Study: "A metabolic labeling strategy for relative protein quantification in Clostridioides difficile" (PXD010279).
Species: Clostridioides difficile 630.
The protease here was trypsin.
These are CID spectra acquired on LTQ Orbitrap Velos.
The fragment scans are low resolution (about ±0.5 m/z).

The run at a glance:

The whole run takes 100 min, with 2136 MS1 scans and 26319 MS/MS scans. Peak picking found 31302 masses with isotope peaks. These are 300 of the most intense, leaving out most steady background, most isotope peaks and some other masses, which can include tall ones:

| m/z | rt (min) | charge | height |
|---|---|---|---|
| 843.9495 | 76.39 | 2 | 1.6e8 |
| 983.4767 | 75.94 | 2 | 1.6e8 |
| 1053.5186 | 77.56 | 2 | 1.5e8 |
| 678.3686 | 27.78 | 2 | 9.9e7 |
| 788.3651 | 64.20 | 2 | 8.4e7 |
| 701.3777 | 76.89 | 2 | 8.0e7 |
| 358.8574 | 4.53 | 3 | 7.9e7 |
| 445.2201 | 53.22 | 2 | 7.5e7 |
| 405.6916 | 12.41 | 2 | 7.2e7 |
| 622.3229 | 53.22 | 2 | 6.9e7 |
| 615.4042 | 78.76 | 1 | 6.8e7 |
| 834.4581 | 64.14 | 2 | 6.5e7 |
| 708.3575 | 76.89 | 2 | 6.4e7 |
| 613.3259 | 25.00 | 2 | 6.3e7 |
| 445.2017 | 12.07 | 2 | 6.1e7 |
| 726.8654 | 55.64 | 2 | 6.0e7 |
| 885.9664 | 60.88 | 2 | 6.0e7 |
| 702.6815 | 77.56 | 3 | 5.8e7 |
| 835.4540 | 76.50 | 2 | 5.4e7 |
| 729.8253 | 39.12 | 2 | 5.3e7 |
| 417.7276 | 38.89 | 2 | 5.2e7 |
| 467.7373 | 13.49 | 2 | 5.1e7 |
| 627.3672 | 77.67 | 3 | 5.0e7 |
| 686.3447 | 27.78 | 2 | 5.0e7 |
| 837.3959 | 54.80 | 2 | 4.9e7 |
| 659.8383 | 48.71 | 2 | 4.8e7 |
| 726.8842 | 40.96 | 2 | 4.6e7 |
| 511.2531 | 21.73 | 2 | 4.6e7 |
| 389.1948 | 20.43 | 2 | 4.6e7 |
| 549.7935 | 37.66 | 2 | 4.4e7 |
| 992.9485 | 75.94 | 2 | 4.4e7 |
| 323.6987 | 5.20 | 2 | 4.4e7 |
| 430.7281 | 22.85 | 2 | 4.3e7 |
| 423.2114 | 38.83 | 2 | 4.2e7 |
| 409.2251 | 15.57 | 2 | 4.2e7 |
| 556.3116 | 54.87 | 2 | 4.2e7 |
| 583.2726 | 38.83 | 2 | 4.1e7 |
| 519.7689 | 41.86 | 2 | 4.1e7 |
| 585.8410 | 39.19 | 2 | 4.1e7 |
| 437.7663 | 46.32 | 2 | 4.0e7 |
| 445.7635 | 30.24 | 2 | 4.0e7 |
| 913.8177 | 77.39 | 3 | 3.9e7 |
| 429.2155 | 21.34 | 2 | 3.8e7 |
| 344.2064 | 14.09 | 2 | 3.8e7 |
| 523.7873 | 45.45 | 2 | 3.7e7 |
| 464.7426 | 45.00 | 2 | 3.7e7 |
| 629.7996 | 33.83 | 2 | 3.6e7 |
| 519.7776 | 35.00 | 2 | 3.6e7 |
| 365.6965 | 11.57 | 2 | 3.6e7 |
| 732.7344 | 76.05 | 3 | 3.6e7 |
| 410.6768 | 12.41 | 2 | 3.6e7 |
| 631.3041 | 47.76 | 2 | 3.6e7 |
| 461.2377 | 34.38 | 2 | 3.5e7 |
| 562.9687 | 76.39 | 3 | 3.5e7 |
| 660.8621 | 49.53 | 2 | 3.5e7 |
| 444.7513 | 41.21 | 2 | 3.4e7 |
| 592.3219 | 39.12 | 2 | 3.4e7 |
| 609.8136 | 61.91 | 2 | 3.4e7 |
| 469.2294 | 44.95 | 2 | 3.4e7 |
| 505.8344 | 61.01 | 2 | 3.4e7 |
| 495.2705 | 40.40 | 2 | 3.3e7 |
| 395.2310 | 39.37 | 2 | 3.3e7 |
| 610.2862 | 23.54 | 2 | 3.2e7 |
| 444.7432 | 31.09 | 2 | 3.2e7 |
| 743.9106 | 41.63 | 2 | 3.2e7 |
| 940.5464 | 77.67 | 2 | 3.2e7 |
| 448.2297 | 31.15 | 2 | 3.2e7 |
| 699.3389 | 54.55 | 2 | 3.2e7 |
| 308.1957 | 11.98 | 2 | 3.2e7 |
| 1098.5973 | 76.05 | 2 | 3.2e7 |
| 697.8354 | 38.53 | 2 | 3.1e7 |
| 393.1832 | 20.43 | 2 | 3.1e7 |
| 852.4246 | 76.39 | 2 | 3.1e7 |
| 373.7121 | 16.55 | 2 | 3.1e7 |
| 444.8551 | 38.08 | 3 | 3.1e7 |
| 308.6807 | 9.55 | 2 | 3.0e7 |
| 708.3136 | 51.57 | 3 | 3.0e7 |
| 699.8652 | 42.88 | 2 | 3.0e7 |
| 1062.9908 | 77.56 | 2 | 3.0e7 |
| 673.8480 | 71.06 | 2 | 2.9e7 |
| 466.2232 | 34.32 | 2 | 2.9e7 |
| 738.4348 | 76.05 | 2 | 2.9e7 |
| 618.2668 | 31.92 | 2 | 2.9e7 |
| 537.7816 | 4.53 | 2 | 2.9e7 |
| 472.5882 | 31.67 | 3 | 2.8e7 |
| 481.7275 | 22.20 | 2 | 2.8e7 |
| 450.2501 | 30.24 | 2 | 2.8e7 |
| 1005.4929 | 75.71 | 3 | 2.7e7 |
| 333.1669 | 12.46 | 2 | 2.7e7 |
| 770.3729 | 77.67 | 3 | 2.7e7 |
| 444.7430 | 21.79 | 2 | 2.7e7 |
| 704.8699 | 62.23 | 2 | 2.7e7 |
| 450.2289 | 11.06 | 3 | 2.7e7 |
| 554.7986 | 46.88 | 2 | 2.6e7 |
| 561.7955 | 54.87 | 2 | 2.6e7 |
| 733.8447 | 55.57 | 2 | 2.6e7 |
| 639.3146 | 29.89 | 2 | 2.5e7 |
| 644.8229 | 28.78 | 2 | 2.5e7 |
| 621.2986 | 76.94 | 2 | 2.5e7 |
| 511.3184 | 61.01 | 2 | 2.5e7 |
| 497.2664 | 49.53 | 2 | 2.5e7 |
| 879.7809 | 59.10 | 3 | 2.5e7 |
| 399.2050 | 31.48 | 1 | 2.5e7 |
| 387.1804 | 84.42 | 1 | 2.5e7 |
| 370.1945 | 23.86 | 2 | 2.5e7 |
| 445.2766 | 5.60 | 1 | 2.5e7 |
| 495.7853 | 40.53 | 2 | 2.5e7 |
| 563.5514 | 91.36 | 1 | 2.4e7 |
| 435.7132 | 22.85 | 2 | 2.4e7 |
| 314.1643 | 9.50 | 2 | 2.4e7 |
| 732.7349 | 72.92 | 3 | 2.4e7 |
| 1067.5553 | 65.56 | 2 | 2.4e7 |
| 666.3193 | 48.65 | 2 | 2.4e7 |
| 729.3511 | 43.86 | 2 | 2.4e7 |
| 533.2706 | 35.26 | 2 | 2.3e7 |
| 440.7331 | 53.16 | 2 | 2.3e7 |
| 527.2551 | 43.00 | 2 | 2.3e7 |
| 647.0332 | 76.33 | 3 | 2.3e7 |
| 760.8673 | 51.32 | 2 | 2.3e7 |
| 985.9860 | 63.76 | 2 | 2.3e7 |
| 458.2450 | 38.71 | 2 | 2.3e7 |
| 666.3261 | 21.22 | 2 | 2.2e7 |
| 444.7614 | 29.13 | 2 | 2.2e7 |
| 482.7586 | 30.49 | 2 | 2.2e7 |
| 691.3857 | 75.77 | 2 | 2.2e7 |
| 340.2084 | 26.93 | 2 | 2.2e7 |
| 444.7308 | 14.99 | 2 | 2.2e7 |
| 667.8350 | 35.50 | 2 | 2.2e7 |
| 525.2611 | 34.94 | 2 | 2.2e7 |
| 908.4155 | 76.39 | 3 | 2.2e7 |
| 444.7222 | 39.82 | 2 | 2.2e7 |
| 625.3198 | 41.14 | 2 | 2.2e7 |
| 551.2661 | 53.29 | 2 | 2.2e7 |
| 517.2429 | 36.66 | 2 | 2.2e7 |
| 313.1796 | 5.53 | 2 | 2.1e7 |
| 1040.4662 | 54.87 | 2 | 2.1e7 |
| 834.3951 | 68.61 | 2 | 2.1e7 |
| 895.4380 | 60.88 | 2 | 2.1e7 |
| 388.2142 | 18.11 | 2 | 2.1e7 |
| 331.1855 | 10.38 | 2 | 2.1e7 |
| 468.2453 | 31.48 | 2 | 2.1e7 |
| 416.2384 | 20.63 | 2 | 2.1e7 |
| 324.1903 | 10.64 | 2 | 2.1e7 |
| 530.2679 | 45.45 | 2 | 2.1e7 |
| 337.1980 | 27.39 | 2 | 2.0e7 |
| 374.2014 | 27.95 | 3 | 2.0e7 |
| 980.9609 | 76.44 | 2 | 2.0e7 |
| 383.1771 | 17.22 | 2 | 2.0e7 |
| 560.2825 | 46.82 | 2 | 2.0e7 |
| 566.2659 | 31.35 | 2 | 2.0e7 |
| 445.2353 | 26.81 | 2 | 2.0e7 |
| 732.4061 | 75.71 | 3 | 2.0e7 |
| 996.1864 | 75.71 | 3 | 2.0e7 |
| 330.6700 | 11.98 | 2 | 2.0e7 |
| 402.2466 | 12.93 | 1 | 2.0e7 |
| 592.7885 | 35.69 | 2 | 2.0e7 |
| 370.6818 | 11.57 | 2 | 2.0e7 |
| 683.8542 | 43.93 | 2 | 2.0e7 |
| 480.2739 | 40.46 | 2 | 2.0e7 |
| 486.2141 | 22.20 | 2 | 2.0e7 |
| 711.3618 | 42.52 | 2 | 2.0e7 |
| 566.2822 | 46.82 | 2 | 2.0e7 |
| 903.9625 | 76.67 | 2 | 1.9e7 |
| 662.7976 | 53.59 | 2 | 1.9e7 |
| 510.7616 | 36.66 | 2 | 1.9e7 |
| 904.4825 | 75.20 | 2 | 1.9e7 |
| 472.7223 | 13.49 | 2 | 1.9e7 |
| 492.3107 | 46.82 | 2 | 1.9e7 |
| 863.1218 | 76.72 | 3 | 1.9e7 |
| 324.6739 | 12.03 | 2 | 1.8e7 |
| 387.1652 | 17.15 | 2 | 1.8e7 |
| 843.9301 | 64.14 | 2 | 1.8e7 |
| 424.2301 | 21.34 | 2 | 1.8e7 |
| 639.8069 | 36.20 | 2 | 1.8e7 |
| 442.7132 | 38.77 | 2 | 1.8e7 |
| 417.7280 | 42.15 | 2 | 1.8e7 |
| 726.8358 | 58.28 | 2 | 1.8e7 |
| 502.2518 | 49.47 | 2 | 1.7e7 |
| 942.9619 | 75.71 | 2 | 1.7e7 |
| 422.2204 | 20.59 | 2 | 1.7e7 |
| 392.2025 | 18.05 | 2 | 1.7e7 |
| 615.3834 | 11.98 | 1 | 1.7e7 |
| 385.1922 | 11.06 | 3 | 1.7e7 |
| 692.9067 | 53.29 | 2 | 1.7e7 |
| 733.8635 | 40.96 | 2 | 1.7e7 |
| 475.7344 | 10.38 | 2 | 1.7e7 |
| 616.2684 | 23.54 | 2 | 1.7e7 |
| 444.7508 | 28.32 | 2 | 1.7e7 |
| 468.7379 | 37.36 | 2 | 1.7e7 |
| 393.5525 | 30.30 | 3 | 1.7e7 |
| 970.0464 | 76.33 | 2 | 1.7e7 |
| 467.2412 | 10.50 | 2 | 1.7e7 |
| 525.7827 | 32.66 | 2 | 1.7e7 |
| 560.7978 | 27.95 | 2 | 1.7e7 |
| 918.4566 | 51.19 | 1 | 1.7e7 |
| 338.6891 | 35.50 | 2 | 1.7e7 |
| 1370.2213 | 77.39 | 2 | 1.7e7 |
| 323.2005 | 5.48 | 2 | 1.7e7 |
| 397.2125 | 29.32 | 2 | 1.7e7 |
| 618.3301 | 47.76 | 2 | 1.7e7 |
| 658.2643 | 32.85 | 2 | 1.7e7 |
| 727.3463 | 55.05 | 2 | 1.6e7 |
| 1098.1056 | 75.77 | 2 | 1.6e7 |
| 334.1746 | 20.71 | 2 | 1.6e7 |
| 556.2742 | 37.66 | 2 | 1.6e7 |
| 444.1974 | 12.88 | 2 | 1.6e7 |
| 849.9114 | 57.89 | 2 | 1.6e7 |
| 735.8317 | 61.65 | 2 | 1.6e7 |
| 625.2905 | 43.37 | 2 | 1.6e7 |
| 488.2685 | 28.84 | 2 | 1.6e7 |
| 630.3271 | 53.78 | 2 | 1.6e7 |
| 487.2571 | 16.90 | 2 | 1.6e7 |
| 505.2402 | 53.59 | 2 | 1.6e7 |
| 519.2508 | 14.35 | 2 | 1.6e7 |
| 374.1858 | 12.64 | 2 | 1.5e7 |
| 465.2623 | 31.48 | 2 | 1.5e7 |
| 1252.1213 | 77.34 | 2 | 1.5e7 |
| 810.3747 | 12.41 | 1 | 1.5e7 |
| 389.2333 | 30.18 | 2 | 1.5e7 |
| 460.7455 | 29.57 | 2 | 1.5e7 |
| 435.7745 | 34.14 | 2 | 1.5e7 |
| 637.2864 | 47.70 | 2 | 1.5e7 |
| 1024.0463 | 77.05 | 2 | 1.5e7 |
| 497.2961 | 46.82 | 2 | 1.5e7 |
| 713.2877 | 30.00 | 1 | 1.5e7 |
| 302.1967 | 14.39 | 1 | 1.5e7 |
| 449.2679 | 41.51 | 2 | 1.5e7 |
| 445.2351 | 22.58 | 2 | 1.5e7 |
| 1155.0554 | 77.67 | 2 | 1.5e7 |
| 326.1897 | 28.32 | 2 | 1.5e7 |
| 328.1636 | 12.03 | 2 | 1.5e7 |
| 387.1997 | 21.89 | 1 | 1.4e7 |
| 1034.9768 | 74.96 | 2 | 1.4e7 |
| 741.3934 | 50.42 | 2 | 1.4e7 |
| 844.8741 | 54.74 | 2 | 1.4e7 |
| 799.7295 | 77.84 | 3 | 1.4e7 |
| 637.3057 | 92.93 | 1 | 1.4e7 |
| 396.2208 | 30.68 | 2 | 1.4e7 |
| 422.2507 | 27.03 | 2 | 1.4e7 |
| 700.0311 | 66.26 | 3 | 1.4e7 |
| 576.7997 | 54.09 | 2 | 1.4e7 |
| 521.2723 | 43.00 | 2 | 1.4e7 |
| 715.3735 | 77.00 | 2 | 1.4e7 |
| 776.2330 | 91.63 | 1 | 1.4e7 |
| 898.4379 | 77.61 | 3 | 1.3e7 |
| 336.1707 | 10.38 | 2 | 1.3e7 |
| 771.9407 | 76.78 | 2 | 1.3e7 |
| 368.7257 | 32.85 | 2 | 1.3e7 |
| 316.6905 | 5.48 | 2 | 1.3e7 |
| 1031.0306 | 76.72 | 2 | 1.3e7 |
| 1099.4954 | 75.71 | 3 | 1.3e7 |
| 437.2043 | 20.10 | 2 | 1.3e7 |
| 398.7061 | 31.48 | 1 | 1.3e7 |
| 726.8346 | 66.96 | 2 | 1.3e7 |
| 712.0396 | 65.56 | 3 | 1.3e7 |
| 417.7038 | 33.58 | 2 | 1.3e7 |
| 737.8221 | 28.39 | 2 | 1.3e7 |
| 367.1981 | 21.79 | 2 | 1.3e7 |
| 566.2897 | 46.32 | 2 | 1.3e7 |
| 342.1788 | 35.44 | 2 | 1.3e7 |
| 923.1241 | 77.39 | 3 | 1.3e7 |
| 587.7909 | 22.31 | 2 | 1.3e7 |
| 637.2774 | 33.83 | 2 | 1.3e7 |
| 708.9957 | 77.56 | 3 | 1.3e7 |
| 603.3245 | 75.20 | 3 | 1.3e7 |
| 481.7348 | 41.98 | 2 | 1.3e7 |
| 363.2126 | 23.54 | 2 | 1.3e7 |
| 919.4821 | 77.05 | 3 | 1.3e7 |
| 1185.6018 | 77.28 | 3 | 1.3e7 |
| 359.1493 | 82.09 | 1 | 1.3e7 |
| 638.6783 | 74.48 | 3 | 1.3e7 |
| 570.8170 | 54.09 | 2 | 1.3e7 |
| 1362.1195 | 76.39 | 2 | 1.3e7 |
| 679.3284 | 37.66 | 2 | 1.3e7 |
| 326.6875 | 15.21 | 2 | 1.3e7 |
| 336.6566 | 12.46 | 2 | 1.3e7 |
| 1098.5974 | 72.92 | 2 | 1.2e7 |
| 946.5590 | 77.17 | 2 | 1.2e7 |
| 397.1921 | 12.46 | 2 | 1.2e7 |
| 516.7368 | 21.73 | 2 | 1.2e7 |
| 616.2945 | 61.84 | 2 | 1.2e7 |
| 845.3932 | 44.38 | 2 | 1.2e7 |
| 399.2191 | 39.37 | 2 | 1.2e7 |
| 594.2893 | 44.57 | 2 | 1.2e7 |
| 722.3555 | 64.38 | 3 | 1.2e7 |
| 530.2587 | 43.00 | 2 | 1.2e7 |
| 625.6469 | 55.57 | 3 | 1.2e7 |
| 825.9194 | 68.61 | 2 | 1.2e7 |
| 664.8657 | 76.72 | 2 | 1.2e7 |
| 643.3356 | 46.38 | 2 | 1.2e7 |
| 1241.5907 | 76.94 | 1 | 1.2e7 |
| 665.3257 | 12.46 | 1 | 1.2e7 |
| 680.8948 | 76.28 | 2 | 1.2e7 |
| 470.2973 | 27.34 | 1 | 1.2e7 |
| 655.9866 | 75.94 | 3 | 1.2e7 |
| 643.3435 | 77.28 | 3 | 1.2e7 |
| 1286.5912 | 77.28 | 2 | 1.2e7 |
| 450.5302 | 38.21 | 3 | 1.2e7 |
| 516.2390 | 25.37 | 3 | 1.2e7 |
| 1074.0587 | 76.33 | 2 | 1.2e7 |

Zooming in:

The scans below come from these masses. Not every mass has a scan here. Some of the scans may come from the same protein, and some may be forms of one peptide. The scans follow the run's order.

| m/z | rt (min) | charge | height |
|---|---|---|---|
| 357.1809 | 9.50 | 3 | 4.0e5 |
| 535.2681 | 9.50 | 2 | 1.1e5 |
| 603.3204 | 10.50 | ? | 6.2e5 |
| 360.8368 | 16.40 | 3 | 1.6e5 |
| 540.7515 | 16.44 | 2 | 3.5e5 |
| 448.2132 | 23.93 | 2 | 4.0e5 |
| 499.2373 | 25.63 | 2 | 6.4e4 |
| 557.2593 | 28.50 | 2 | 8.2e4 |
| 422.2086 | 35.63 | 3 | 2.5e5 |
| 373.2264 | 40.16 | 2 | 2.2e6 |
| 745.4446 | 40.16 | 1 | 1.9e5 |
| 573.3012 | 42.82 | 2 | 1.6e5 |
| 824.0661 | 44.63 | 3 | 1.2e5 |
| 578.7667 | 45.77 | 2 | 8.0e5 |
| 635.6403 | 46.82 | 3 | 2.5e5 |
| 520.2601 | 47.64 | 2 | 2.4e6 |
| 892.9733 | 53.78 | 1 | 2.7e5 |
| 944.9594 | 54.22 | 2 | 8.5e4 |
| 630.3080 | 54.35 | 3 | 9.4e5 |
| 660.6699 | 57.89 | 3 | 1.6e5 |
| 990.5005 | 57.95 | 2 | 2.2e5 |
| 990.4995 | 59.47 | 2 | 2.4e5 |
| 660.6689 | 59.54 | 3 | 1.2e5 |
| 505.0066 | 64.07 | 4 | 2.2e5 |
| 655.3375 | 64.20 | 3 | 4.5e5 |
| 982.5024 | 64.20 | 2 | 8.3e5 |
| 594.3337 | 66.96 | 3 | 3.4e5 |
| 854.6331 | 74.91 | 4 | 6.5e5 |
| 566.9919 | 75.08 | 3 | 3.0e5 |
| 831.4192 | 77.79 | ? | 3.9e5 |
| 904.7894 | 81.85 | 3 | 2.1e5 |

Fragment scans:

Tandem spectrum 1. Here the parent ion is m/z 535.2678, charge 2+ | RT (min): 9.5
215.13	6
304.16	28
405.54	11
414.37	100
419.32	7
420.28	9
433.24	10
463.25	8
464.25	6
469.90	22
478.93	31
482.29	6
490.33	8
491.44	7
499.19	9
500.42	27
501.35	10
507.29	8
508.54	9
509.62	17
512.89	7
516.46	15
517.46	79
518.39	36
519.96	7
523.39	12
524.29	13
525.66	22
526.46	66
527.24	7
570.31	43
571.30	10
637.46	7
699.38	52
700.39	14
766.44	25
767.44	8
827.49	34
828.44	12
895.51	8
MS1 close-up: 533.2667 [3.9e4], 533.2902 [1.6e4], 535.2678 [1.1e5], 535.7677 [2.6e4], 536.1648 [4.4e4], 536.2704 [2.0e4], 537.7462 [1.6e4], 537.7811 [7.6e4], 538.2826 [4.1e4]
Fragment ions: 304.16 (y2), 433.24 (y3), 570.31 (y4), 699.38 (y5), 827.49 (y6), 414.37 (y6++), 478.93 (y7++), 500.42 (b4), 637.46 (b5), 766.44 (b6), 895.51 (b7), 469.90 (y7-H2O++), 482.29 (b4-H2O), 215.13 (a2), 526.46 (precursor-H2O++), 501.35 (b4 13C), 571.30 (y4 13C), 700.39 (y5 13C), 767.44 (b6 13C), 828.44 (y6 13C)
Best match: IEKEHEER
P(correct): 0.99
From: Rubrerythrin (rbr, Q18A24)

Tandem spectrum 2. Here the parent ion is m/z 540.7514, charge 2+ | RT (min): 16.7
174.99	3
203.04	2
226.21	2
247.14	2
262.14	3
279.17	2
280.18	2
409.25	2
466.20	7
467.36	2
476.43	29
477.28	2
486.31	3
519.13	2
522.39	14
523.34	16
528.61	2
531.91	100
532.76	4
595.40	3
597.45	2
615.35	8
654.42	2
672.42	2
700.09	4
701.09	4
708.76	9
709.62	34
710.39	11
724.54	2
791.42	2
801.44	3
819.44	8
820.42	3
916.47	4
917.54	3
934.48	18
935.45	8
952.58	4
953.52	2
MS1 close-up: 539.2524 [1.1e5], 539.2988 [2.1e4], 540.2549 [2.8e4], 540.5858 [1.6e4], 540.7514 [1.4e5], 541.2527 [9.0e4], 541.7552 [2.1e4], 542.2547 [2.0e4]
Fragment ions: 262.14 (y2), 409.25 (y3), 466.20 (y4), 595.40 (y5), 476.43 (y8++), 486.31 (b4), 615.35 (b5), 819.44 (b7), 934.48 (b8), 654.42 (b6-H2O), 801.44 (b7-H2O), 916.47 (b8-H2O), 531.91 (precursor-H2O++), 467.36 (y4 13C), 820.42 (b7 13C), 935.45 (b8 13C)
Best match: EAREEGFDK
P(correct): 0.99
From: Rubrerythrin (rbr, Q18A24)

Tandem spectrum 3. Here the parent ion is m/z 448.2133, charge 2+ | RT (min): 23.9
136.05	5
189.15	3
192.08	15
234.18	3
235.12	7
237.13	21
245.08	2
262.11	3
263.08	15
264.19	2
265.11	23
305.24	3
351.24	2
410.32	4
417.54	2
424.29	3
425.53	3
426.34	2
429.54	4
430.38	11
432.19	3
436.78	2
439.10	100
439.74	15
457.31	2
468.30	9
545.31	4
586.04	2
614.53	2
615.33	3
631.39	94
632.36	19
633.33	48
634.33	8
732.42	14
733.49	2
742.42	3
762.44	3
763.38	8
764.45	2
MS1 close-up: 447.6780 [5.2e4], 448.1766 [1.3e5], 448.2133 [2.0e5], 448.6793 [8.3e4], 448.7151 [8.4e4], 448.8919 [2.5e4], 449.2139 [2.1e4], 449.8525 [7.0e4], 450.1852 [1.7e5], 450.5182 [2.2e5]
Fragment ions: 234.18 (y2), 305.24 (y3), 468.30 (y4), 631.39 (y5), 732.42 (y6), 265.11 (b2), 410.32 (b3-H2O), 237.13 (a2), 439.10 (precursor-H2O++), 632.36 (y5 13C), 733.49 (y6 13C)
Best match: YTYYASK
P(correct): 0.99
From: Rubrerythrin (rbr, Q18A24)

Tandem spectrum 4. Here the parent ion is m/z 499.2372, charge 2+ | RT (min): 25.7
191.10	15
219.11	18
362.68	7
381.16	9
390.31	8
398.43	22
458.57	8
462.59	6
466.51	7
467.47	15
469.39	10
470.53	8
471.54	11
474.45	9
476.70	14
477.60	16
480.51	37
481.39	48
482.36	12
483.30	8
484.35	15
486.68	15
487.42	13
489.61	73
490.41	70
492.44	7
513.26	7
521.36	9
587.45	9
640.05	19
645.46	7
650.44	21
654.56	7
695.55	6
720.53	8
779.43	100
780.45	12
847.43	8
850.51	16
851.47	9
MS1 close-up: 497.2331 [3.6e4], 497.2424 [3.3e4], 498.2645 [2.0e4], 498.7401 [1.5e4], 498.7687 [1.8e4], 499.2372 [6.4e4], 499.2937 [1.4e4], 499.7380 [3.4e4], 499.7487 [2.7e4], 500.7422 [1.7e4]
Fragment ions: 521.36 (y4), 650.44 (y5), 779.43 (y6), 390.31 (y6++), 850.51 (y7), 219.11 (b2), 851.47 (b7), 191.10 (a2), 780.45 (y6 13C)
Best match: FAEEM(+15.99)NLK
P(correct): 0.99
From: Ornithine cyclodeaminase (CD630_05440, Q188Y6)

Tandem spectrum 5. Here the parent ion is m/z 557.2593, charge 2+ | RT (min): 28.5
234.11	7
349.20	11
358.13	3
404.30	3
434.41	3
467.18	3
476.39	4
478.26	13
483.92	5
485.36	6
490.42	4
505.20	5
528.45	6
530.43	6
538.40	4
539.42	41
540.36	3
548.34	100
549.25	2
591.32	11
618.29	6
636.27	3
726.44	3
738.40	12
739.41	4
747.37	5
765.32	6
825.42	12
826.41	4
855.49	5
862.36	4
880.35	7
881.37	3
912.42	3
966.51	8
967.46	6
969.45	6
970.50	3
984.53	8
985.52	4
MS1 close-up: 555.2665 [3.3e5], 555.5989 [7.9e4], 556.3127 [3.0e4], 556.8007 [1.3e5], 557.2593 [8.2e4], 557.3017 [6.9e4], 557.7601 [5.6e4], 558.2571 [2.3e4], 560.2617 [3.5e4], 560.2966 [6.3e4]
Fragment ions: 234.11 (y2), 349.20 (y3), 478.26 (y4), 591.32 (y5), 738.40 (y6), 825.42 (y7), 912.42 (y8), 969.45 (y9), 485.36 (y9++), 636.27 (b7), 765.32 (b8), 880.35 (b9), 967.46 (b10), 358.13 (b5-H2O), 505.20 (b6-H2O), 618.29 (b7-H2O), 747.37 (b8-H2O), 862.36 (b9-H2O), 548.34 (precursor-H2O++), 739.41 (y6 13C), 826.41 (y7 13C), 881.37 (b9 13C), 970.50 (y9 13C)
Best match: GSGSSFIEN(+0.98)SK
P(correct): 0.90
From: L-lactate oxidase (CD630_12630, Q18BC8)

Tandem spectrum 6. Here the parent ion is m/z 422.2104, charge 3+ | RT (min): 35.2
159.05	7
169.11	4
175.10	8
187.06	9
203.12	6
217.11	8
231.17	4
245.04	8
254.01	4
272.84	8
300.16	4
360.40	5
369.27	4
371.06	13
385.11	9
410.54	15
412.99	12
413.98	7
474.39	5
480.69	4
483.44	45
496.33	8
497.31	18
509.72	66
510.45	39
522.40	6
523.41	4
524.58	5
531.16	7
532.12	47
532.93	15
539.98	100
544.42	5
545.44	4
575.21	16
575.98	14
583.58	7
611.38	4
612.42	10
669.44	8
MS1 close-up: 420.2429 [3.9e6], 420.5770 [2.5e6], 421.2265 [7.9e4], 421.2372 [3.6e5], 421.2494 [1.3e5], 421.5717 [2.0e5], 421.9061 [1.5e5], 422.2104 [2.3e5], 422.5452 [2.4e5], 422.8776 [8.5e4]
Fragment ions: 175.10 (y1), 522.40 (y4), 483.44 (y8++), 539.98 (y9++), 575.21 (y10++), 187.06 (b2), 300.16 (b3), 169.11 (b2-H2O), 159.05 (a2)
Best match: DAIEADKEAFR
P(correct): 0.95
From: Ornithine cyclodeaminase (CD630_05440, Q188Y6)

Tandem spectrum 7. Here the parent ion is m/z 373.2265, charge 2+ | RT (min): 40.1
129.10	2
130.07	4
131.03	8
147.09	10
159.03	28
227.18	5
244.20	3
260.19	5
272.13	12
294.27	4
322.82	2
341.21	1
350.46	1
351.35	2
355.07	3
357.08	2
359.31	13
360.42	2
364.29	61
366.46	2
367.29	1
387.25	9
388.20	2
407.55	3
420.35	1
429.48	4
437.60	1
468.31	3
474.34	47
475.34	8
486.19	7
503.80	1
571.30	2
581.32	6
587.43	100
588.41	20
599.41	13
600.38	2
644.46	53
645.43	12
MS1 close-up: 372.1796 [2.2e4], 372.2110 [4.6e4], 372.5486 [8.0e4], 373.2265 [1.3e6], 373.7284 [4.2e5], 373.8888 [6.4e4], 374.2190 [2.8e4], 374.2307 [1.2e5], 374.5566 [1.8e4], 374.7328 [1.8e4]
Fragment ions: 147.09 (y1), 260.19 (y2), 359.31 (y3), 474.34 (y4), 587.43 (y5), 294.27 (y5++), 644.46 (y6), 322.82 (y6++), 159.03 (b2), 272.13 (b3), 387.25 (b4), 486.19 (b5), 599.41 (b6), 130.07 (y1-NH3), 468.31 (b5-H2O), 581.32 (b6-H2O), 131.03 (a2), 244.20 (a3), 364.29 (precursor-H2O++), 360.42 (y3 13C), 388.20 (b4 13C), 475.34 (y4 13C), 588.41 (y5 13C), 600.38 (b6 13C), 645.43 (y6 13C)
Best match: TGLDVLK
P(correct): 0.99
From: L-lactate oxidase (CD630_12630, Q18BC8)

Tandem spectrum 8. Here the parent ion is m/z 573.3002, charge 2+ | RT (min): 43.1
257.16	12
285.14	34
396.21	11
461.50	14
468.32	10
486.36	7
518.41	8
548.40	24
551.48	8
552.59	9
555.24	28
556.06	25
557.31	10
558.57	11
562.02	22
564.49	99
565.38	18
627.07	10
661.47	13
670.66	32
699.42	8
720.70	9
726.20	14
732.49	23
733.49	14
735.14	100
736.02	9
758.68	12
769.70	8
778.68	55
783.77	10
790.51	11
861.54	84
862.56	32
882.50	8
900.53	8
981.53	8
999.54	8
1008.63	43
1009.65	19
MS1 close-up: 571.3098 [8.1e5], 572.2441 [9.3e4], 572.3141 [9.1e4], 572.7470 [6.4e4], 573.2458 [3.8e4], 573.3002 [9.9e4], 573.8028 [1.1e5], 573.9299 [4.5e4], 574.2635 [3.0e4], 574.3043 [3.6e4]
Fragment ions: 518.41 (y5), 732.49 (y7), 861.54 (y8), 1008.63 (y9), 285.14 (b2), 699.42 (b6), 900.53 (b8), 999.54 (b9), 396.21 (b3-H2O), 882.50 (b8-H2O), 981.53 (b9-H2O), 257.16 (a2), 564.49 (precursor-H2O++), 862.56 (y8 13C), 1009.65 (y9 13C)
Best match: HFETIANSVK
P(correct): 0.99
From: 4-hydroxy-tetrahydrodipicolinate synthase (dapA3, Q17ZX0)

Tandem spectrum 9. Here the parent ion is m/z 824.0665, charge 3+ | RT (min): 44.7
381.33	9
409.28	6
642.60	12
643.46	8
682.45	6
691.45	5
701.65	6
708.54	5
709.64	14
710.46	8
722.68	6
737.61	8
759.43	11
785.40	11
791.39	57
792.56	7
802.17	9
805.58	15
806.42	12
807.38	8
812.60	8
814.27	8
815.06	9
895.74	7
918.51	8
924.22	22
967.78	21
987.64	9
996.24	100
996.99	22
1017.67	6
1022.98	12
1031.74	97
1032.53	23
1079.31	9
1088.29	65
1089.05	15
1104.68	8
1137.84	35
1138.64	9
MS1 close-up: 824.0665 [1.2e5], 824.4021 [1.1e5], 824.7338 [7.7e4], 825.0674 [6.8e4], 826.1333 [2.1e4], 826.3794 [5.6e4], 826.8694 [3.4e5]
Fragment ions: 691.45 (y6), 918.51 (y8), 1017.67 (y9), 1104.68 (y10), 737.61 (y13++), 895.74 (y16++), 924.22 (y17++), 967.78 (y18++), 996.24 (y19++), 1031.74 (y20++), 1088.29 (y21++), 1137.84 (y22++), 791.39 (y23+++), 409.28 (b4), 381.33 (a4)
Best match: VPVIAGSGSNDTMHSVNLSQEAEK
P(correct): 0.99
From: 4-hydroxy-tetrahydrodipicolinate synthase (dapA3, Q17ZX0)

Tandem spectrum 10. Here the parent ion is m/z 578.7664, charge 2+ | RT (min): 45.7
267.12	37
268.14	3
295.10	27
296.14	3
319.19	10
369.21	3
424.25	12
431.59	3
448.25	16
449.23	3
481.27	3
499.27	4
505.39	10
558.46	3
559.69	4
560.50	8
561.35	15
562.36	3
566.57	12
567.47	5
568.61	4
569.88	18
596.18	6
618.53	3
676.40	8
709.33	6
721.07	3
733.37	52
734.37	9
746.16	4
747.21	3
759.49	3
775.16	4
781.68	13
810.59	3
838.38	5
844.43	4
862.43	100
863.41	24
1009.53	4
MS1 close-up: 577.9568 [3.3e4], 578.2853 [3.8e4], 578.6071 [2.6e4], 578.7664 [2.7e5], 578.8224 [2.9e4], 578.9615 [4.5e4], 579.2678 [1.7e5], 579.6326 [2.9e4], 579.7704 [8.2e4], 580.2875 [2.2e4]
Fragment ions: 319.19 (y3), 448.25 (y4), 561.35 (y5), 676.40 (y6), 733.37 (y7), 862.43 (y8), 1009.53 (y9), 505.39 (y9++), 295.10 (b2), 424.25 (b3), 481.27 (b4), 596.18 (b5), 709.33 (b6), 838.38 (b7), 844.43 (y8-H2O), 267.12 (a2), 569.88 (precursor-H2O++), 449.23 (y4 13C), 562.36 (y5 13C), 734.37 (y7 13C), 863.41 (y8 13C)
Best match: FFEGDIEGSR
P(correct): 0.99
From: 4-hydroxy-tetrahydrodipicolinate synthase (dapA3, Q17ZX0)

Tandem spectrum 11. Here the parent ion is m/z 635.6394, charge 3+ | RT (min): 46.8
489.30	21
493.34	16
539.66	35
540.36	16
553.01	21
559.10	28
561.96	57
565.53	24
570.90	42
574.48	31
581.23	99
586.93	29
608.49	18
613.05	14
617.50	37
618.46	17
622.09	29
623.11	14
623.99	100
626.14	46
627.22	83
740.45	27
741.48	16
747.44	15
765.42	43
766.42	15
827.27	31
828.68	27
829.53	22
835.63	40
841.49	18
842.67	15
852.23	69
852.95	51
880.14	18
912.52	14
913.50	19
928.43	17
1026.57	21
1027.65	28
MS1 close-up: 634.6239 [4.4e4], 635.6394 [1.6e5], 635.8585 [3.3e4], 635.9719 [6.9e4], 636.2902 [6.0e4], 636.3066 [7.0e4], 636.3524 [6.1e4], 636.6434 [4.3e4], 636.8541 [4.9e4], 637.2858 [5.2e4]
Fragment ions: 627.22 (y5), 740.45 (y6), 827.27 (y7), 928.43 (y8), 570.90 (y10++), 765.42 (b7), 489.30 (b9++), 539.66 (b10++), 880.14 (b16++), 747.44 (b7-H2O), 741.48 (y6 13C), 766.42 (b7 13C)
Best match: VIHDVSNPDTSIEM(+15.99)FGK
P(correct): 0.90
From: L-lactate oxidase (CD630_12630, Q18BC8)

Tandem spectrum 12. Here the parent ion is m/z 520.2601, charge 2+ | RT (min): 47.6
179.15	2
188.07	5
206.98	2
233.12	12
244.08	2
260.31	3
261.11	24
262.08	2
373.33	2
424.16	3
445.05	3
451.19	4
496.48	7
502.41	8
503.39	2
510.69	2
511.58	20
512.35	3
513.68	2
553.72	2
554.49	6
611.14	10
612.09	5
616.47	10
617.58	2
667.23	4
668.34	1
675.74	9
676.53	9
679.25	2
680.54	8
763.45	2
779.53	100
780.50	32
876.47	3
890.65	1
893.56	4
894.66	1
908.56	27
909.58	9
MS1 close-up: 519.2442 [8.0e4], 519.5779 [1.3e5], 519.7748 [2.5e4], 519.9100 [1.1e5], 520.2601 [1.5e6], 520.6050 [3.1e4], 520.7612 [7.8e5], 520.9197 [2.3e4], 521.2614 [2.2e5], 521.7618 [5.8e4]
Fragment ions: 260.31 (y2), 373.33 (y3), 502.41 (y4), 616.47 (y5), 779.53 (y6), 908.56 (y7), 261.11 (b2), 424.16 (b3), 667.23 (b5), 893.56 (b7), 876.47 (b7-NH3), 233.12 (a2), 511.58 (precursor-H2O++), 503.39 (y4 13C), 617.58 (y5 13C), 668.34 (b5 13C), 894.66 (b7 13C), 909.58 (y7 13C)
Best match: MEYNELLK
P(correct): 0.99
From: L-lactate oxidase (CD630_12630, Q18BC8)

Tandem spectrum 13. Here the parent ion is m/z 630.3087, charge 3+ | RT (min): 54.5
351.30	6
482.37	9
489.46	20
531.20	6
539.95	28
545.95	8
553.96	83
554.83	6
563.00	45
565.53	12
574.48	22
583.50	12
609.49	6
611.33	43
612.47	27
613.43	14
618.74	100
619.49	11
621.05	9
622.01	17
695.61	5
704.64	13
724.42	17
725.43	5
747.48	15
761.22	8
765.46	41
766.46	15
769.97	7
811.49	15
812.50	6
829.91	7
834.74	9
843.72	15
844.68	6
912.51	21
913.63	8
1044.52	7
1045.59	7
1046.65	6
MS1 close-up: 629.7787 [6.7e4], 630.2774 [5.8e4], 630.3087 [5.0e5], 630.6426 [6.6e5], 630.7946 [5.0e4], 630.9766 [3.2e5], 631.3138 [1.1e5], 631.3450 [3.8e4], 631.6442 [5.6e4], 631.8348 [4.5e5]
Relative to scan 11, the neutral mass is about 15.99 Da lighter. Recurring here: scan 11's b7, b9++ and b10++. Shifted by that mass, divided by the ion's charge: scan 11's y5 to 611.33, y6 to 724.42, y7 to 811.49, y8 to 912.51, y10++ to 563.00.
Fragment ions: 351.30 (y3), 482.37 (y4), 611.33 (y5), 724.42 (y6), 811.49 (y7), 912.51 (y8), 563.00 (y10++), 765.46 (b7), 489.46 (b9++), 539.95 (b10++), 583.50 (b11++), 704.64 (b13++), 769.97 (b14++), 843.72 (b15++), 829.91 (y15-H2O++), 747.48 (b7-H2O), 574.48 (b11-H2O++), 695.61 (b13-H2O++), 553.96 (y10-H2O++ or y15-H2O+++), 725.43 (y6 13C), 766.46 (b7 13C), 812.50 (y7 13C), 913.63 (y8 13C)
Best match: VIHDVSNPDTSIEMFGK
P(correct): 0.99
From: L-lactate oxidase (CD630_12630, Q18BC8)

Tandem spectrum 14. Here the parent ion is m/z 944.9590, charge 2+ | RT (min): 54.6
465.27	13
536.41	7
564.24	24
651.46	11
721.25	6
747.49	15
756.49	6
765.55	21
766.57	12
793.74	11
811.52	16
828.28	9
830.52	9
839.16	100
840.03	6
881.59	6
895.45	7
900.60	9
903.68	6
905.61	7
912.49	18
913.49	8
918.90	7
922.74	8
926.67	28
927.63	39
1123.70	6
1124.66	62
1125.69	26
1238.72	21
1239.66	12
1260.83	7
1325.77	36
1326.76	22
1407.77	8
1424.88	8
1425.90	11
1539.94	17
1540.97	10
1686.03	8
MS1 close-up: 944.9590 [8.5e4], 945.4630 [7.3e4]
The same neutral mass as scan 13, in a different charge state and at about the same time. Shared peaks include that scan's b7, y7 and y8.
Fragment ions: 811.52 (y7), 912.49 (y8), 1124.66 (y10), 1238.72 (y11), 1325.77 (y12), 1424.88 (y13), 1539.94 (y14), 839.16 (y15++), 465.27 (b4), 651.46 (b6), 765.55 (b7), 1407.77 (b13), 1686.03 (b15), 747.49 (b7-H2O), 1260.83 (b12-H2O), 536.41 (a5), 766.57 (b7 13C), 913.49 (y8 13C), 1125.69 (y10 13C), 1239.66 (y11 13C), 1326.76 (y12 13C), 1540.97 (y14 13C)
Best match: VIHDVSNPDTSIEMFGK
P(correct): 0.99
From: L-lactate oxidase (CD630_12630, Q18BC8)

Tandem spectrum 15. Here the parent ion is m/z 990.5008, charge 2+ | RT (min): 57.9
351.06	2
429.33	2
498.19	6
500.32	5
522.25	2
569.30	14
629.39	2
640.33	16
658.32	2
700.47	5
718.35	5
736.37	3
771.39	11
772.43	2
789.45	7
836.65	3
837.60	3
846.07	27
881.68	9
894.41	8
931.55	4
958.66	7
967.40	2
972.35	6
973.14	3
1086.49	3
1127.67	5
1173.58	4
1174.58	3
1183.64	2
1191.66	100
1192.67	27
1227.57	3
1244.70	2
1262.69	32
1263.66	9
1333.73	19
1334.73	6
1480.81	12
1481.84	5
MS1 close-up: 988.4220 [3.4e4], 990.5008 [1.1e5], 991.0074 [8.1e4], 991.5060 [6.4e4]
Fragment ions: 522.25 (y5), 736.37 (y7), 894.41 (y9), 498.19 (y10++), 1191.66 (y12), 1262.69 (y13), 1333.73 (y14), 1480.81 (y15), 846.07 (y17++), 881.68 (y18++), 500.32 (b5), 789.45 (b8), 1086.49 (b11), 1173.58 (y12-H2O), 629.39 (b6-H2O), 700.47 (b7-H2O), 771.39 (b8-H2O), 1192.67 (y12 13C), 1263.66 (y13 13C), 1334.73 (y14 13C), 1481.84 (y15 13C)
Best match: MSAPIFAAPVTGTTLNM(+15.99)GGK
P(correct): 0.99
From: L-lactate oxidase (CD630_12630, Q18BC8)

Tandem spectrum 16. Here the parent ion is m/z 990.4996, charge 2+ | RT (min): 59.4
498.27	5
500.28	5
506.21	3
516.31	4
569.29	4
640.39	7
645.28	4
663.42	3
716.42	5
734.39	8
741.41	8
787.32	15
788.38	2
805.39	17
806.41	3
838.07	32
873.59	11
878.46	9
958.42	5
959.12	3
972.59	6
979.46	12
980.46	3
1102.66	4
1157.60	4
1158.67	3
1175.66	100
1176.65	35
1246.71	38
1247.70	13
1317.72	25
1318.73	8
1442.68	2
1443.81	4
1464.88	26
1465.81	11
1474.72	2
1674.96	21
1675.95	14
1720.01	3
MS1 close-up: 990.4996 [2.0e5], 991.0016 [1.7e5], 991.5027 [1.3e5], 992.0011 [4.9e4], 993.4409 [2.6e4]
Fragment ions: 506.21 (y5), 878.46 (y9), 979.46 (y10), 1175.66 (y12), 1246.71 (y13), 1317.72 (y14), 1464.88 (y15), 1674.96 (y17), 838.07 (y17++), 873.59 (y18++), 516.31 (b5), 663.42 (b6), 734.39 (b7), 805.39 (b8), 1102.66 (b11), 1474.72 (b15), 1720.01 (b17), 1157.60 (y12-H2O), 498.27 (b5-H2O), 645.28 (b6-H2O), 716.42 (b7-H2O), 787.32 (b8-H2O), 806.41 (b8 13C), 980.46 (y10 13C), 1176.65 (y12 13C), 1247.70 (y13 13C), 1318.73 (y14 13C), 1465.81 (y15 13C), 1675.95 (y17 13C)
Best match: M(+15.99)SAPIFAAPVTGTTLNMGGK
P(correct): 0.99
From: L-lactate oxidase (CD630_12630, Q18BC8)

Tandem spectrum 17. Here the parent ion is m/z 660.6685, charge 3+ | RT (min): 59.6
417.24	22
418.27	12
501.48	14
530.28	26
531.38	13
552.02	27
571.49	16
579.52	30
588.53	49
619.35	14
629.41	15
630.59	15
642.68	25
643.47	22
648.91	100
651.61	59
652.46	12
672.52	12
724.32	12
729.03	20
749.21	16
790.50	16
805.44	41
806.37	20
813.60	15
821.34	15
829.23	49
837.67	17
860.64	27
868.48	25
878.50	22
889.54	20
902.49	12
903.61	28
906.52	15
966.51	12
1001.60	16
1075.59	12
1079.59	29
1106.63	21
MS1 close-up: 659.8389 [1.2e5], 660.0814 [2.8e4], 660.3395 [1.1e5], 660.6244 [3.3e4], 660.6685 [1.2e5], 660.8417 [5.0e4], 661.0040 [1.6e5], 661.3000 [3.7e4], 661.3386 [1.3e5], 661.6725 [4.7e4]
Fragment ions: 619.35 (y6), 821.34 (y8), 878.50 (y9), 588.53 (y12++), 805.44 (b8), 902.49 (b9), 1001.60 (b10), 501.48 (b10++), 552.02 (b11++), 860.64 (b17++), 829.23 (y17-H2O++), 571.49 (b12-H2O++), 672.52 (b14-H2O++), 729.03 (b15-H2O++), 806.37 (b8 13C)
Best match: M(+15.99)SAPIFAAPVTGTTLNMGGK
P(correct): 0.90
From: L-lactate oxidase (CD630_12630, Q18BC8)

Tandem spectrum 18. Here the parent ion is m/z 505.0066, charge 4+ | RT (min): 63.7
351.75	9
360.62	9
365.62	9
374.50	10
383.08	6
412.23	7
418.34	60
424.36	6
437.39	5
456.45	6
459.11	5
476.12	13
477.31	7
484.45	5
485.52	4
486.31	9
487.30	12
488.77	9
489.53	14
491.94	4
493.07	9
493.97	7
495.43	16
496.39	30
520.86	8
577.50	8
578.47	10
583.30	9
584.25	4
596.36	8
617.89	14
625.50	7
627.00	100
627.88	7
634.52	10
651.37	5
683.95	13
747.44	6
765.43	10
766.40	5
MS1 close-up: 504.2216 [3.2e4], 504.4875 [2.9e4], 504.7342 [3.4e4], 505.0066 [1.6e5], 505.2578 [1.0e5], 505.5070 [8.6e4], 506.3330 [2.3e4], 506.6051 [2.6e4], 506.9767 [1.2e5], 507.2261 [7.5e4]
Relative to scan 13, the neutral mass is about 128.09 Da heavier. Shared peaks include scan 13's b7, b9++ and b11++. Shifted by that mass, divided by the ion's charge: scan 13's y10++ to 627.00 (y11++ here).
Fragment ions: 520.86 (y9++), 578.47 (y10++), 627.00 (y11++), 418.34 (y11+++), 683.95 (y12++), 651.37 (b6), 765.43 (b7), 489.53 (b9++), 583.30 (b11++), 747.44 (b7-H2O), 766.40 (b7 13C)
Best match: VIHDVSNPDTSIEMFGKK
P(correct): 0.90
From: L-lactate oxidase (CD630_12630, Q18BC8)

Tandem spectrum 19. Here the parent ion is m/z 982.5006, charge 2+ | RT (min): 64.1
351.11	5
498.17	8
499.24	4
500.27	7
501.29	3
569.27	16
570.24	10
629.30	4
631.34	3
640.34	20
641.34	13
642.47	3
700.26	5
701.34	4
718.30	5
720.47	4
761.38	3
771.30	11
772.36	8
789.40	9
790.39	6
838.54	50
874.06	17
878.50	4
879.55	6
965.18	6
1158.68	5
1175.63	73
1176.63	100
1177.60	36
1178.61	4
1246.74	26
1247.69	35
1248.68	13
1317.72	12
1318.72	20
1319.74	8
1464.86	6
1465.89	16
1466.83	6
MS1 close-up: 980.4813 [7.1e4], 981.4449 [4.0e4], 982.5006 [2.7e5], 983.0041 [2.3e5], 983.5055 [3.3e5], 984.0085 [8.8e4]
Against scan 16, this peptide measures about 16.00 Da lighter. Shared peaks include that scan's y9, y12, y13, y14 and y15. Moved by the same mass: that scan's b5 to 500.27, b7 to 718.30, b8 to 789.40.
Fragment ions: 720.47 (y7), 878.50 (y9), 1175.63 (y12), 1246.74 (y13), 1317.72 (y14), 1464.86 (y15), 500.27 (b5), 718.30 (b7), 789.40 (b8), 1158.68 (y12-NH3), 629.30 (b6-H2O), 700.26 (b7-H2O), 771.30 (b8-H2O), 761.38 (a8), 501.29 (b5 13C), 790.39 (b8 13C)
Best match: MSAPIFAAPVTGTTLNMGGK
P(correct): 0.90
From: L-lactate oxidase (CD630_12630, Q18BC8)

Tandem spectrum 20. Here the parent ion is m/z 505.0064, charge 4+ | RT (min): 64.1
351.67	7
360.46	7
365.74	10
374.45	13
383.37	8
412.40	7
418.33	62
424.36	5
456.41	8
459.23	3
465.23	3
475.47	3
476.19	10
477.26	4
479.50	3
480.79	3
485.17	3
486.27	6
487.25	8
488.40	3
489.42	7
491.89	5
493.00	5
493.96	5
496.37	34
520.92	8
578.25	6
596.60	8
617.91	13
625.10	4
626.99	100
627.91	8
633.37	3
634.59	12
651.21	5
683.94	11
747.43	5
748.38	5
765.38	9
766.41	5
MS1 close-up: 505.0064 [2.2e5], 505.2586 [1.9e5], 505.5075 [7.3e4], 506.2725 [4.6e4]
The same precursor as scan 18 and at about the same time. Recurring here: that scan's b6, b7, y9++, y10++, y11++, y11+++ and y12++.
Fragment ions: 520.92 (y9++), 578.25 (y10++), 626.99 (y11++), 418.33 (y11+++), 683.94 (y12++), 465.23 (b4), 651.21 (b6), 765.38 (b7), 617.91 (y11-H2O++), 633.37 (b6-H2O), 747.43 (b7-H2O), 766.41 (b7 13C)
Best match: VIHDVSNPDTSIEMFGKK
P(correct): 0.90
From: L-lactate oxidase (CD630_12630, Q18BC8)

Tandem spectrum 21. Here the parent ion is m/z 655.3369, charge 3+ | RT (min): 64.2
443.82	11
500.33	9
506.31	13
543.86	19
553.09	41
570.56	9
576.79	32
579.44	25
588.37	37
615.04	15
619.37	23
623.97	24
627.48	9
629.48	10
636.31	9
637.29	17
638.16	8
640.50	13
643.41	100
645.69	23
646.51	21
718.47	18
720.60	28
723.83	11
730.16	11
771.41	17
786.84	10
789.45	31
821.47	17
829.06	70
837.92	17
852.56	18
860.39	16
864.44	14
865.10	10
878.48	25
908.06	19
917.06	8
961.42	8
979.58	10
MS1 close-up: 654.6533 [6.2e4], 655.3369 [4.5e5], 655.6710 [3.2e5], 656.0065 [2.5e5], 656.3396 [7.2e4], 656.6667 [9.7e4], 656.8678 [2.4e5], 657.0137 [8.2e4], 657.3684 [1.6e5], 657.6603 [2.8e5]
Same neutral mass as scan 19, in a different charge state and at about the same time. The peaks in common include that scan's b5, b7 and y9.
Fragment ions: 506.31 (y5), 619.37 (y6), 821.47 (y8), 878.48 (y9), 979.58 (y10), 588.37 (y12++), 623.97 (y13++), 837.92 (y17++), 917.06 (y19++), 500.33 (b5), 718.47 (b7), 543.86 (b11++), 730.16 (b15++), 852.56 (b17++), 829.06 (y17-H2O++), 771.41 (b8-H2O), 789.45 (b8 or y16++)
Best match: MSAPIFAAPVTGTTLNMGGK
P(correct): 0.99
From: L-lactate oxidase (CD630_12630, Q18BC8)

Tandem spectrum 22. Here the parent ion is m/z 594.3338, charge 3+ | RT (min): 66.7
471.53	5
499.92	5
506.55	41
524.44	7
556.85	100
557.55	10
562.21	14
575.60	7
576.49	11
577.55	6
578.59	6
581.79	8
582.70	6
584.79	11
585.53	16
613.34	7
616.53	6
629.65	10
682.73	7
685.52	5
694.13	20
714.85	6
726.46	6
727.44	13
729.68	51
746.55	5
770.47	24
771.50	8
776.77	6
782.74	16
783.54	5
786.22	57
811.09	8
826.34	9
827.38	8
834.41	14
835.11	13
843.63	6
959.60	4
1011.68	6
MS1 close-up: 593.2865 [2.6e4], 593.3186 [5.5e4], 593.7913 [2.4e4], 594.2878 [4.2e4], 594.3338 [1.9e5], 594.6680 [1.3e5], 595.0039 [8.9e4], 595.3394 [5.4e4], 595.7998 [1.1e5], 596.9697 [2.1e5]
Fragment ions: 616.53 (y5), 843.63 (y7), 1011.68 (y9), 506.55 (y9++), 629.65 (y11++), 694.13 (y12++), 786.22 (y14++), 834.41 (y15++), 556.85 (y15+++), 524.44 (b5), 770.47 (b7), 729.68 (y6 or y13++), 771.50 (b7 13C)
Best match: LPLAEMDPANLEVLKK
P(correct): 0.99
From: 4-hydroxy-tetrahydrodipicolinate synthase (dapA3, Q17ZX0)

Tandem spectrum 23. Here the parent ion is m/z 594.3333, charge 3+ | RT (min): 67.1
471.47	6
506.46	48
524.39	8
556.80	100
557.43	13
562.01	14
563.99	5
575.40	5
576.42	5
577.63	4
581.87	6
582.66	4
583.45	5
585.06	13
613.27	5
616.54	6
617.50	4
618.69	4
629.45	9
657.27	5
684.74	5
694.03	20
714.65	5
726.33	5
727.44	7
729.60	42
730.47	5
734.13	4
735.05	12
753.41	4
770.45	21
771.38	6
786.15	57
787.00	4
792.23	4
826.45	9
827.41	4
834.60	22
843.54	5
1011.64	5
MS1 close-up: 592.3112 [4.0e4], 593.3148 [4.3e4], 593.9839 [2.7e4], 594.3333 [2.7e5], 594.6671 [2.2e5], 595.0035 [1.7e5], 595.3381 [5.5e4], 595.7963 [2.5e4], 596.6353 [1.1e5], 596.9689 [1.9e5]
The same precursor as scan 22 and at about the same time. Recurring here: scan 22's y7, y9, y9++, y11++, y12++, y14++, y15++ and y15+++.
Fragment ions: 616.54 (y5), 729.60 (y6), 843.54 (y7), 1011.64 (y9), 506.46 (y9++), 563.99 (y10++), 629.45 (y11++), 694.03 (y12++), 786.15 (y14++), 834.60 (y15++), 556.80 (y15+++), 524.39 (b5), 770.45 (b7), 583.45 (b11++), 730.47 (y6 13C), 771.38 (b7 13C)
Best match: LPLAEMDPANLEVLKK
P(correct): 0.99
From: 4-hydroxy-tetrahydrodipicolinate synthase (dapA3, Q17ZX0)

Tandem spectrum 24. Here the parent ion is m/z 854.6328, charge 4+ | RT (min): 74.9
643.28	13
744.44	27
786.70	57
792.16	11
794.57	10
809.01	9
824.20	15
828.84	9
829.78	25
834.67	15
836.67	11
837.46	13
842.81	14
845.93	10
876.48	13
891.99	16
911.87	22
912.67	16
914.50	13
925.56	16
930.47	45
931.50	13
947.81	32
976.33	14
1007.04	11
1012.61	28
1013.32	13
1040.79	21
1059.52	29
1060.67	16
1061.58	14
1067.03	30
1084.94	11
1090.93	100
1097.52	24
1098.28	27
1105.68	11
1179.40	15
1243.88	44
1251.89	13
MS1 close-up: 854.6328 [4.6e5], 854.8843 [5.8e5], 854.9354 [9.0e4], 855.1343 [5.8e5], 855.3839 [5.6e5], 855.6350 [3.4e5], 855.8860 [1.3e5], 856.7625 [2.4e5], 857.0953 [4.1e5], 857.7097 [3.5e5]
Fragment ions: 643.28 (y5), 744.44 (y6), 930.47 (y7), 1059.52 (y8), 876.48 (b16++), 947.81 (b18++), 976.33 (b19++), 1040.79 (b20++), 1097.52 (b21++), 1179.40 (b22++), 786.70 (b22+++), 1243.88 (b23++), 1067.03 (b28+++), 1090.93 (b29+++), 931.50 (y7 13C), 1060.67 (y8 13C)
Best match: LLHDGMPSTEENLKDAAAGENYEWTDM(+15.99)YAK
P(correct): 0.90
From: Rubrerythrin (rbr, Q18A24)

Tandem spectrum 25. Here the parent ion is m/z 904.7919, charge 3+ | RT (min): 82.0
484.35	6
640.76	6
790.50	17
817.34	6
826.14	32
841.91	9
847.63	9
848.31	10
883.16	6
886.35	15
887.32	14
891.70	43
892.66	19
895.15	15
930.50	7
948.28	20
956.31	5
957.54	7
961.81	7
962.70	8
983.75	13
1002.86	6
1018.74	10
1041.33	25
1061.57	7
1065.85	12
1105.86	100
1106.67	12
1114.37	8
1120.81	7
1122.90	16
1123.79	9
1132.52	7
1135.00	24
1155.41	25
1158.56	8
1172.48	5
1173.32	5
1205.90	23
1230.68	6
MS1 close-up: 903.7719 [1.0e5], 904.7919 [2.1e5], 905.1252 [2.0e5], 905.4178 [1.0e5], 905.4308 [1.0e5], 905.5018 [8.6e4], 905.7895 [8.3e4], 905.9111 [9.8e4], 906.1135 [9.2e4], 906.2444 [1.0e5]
Fragment ions: 640.76 (y13++), 790.50 (y16++), 826.14 (y17++), 891.70 (y18++), 948.28 (y19++), 983.75 (y20++), 1041.33 (y21++), 1105.86 (y22++), 1155.41 (y23++), 1205.90 (y24++), 817.34 (b8), 930.50 (b9), 1061.57 (b10), 1132.52 (b11), 484.35 (b5-H2O)
Best match: GIMTVEDALMAVEAGVDAIVVSNHGGR as its M+1 isotope
P(correct): 0.90
From: L-lactate oxidase (CD630_12630, Q18BC8)

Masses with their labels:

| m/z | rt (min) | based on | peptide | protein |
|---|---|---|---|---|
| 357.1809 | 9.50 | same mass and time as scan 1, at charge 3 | IEKEHEER | rbr |
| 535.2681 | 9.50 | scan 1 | IEKEHEER | rbr |
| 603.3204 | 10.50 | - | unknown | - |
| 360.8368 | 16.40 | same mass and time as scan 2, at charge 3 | EAREEGFDK | rbr |
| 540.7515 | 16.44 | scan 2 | EAREEGFDK | rbr |
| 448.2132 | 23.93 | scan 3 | YTYYASK | rbr |
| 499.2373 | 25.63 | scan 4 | FAEEM(+15.99)NLK | Ornithine cyclodeaminase (Q188Y6) |
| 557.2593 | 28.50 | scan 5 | GSGSSFIEN(+0.98)SK | L-lactate oxidase (Q18BC8) |
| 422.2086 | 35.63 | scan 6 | DAIEADKEAFR | Ornithine cyclodeaminase (Q188Y6) |
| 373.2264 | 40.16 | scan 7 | TGLDVLK | L-lactate oxidase (Q18BC8) |
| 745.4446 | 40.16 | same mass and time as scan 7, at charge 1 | TGLDVLK | L-lactate oxidase (Q18BC8) |
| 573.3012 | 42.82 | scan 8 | HFETIANSVK | dapA3 |
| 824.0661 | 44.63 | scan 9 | VPVIAGSGSNDTMHSVNLSQEAEK | dapA3 |
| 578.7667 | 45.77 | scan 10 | FFEGDIEGSR | dapA3 |
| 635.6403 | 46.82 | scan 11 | VIHDVSNPDTSIEM(+15.99)FGK | L-lactate oxidase (Q18BC8) |
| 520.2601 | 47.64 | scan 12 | MEYNELLK | L-lactate oxidase (Q18BC8) |
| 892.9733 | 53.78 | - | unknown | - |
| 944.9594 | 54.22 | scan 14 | VIHDVSNPDTSIEMFGK | L-lactate oxidase (Q18BC8) |
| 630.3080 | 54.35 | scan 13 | VIHDVSNPDTSIEMFGK | L-lactate oxidase (Q18BC8) |
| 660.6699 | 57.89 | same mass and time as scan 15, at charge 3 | MSAPIFAAPVTGTTLNM(+15.99)GGK | L-lactate oxidase (Q18BC8) |
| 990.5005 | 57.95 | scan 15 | MSAPIFAAPVTGTTLNM(+15.99)GGK | L-lactate oxidase (Q18BC8) |
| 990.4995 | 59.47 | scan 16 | M(+15.99)SAPIFAAPVTGTTLNMGGK | L-lactate oxidase (Q18BC8) |
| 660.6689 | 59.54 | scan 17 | M(+15.99)SAPIFAAPVTGTTLNMGGK | L-lactate oxidase (Q18BC8) |
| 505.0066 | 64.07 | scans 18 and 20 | VIHDVSNPDTSIEMFGKK | L-lactate oxidase (Q18BC8) |
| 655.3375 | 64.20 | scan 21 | MSAPIFAAPVTGTTLNMGGK | L-lactate oxidase (Q18BC8) |
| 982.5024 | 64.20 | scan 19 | MSAPIFAAPVTGTTLNMGGK | L-lactate oxidase (Q18BC8) |
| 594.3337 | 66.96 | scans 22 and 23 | LPLAEMDPANLEVLKK | dapA3 |
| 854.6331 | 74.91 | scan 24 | LLHDGMPSTEENLKDAAAGENYEWTDM(+15.99)YAK | rbr |
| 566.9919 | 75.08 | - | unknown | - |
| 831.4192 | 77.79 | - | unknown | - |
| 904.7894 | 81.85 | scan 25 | GIMTVEDALMAVEAGVDAIVVSNHGGR as its M+1 isotope | L-lactate oxidase (Q18BC8) |

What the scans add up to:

- Scans 1, 2, 3 and 24: 4 peptides of Rubrerythrin (rbr, Q18A24). These scans cover residues 26-32, 62-91, 95-103 and 114-121 of its 178 residues.
- Scans 4 and 6: 2 peptides of Ornithine cyclodeaminase (CD630_05440, Q188Y6). These scans cover residues 17-27 and 168-175 of its 329 residues.
- Scans 5, 7, 11, 12, 13, 14, 15, 16, 17, 18, 19, 20, 21 and 25: 7 peptides of L-lactate oxidase (CD630_12630, Q18BC8). These scans cover residues 1-8, 40-50, 61-98, 213-239 and 272-278 of its 338 residues.
- Scans 8, 9, 10, 22 and 23: 4 peptides of 4-hydroxy-tetrahydrodipicolinate synthase (dapA3, Q17ZX0). These scans cover residues 72-95, 119-128, 222-231 and 269-284 of its 295 residues.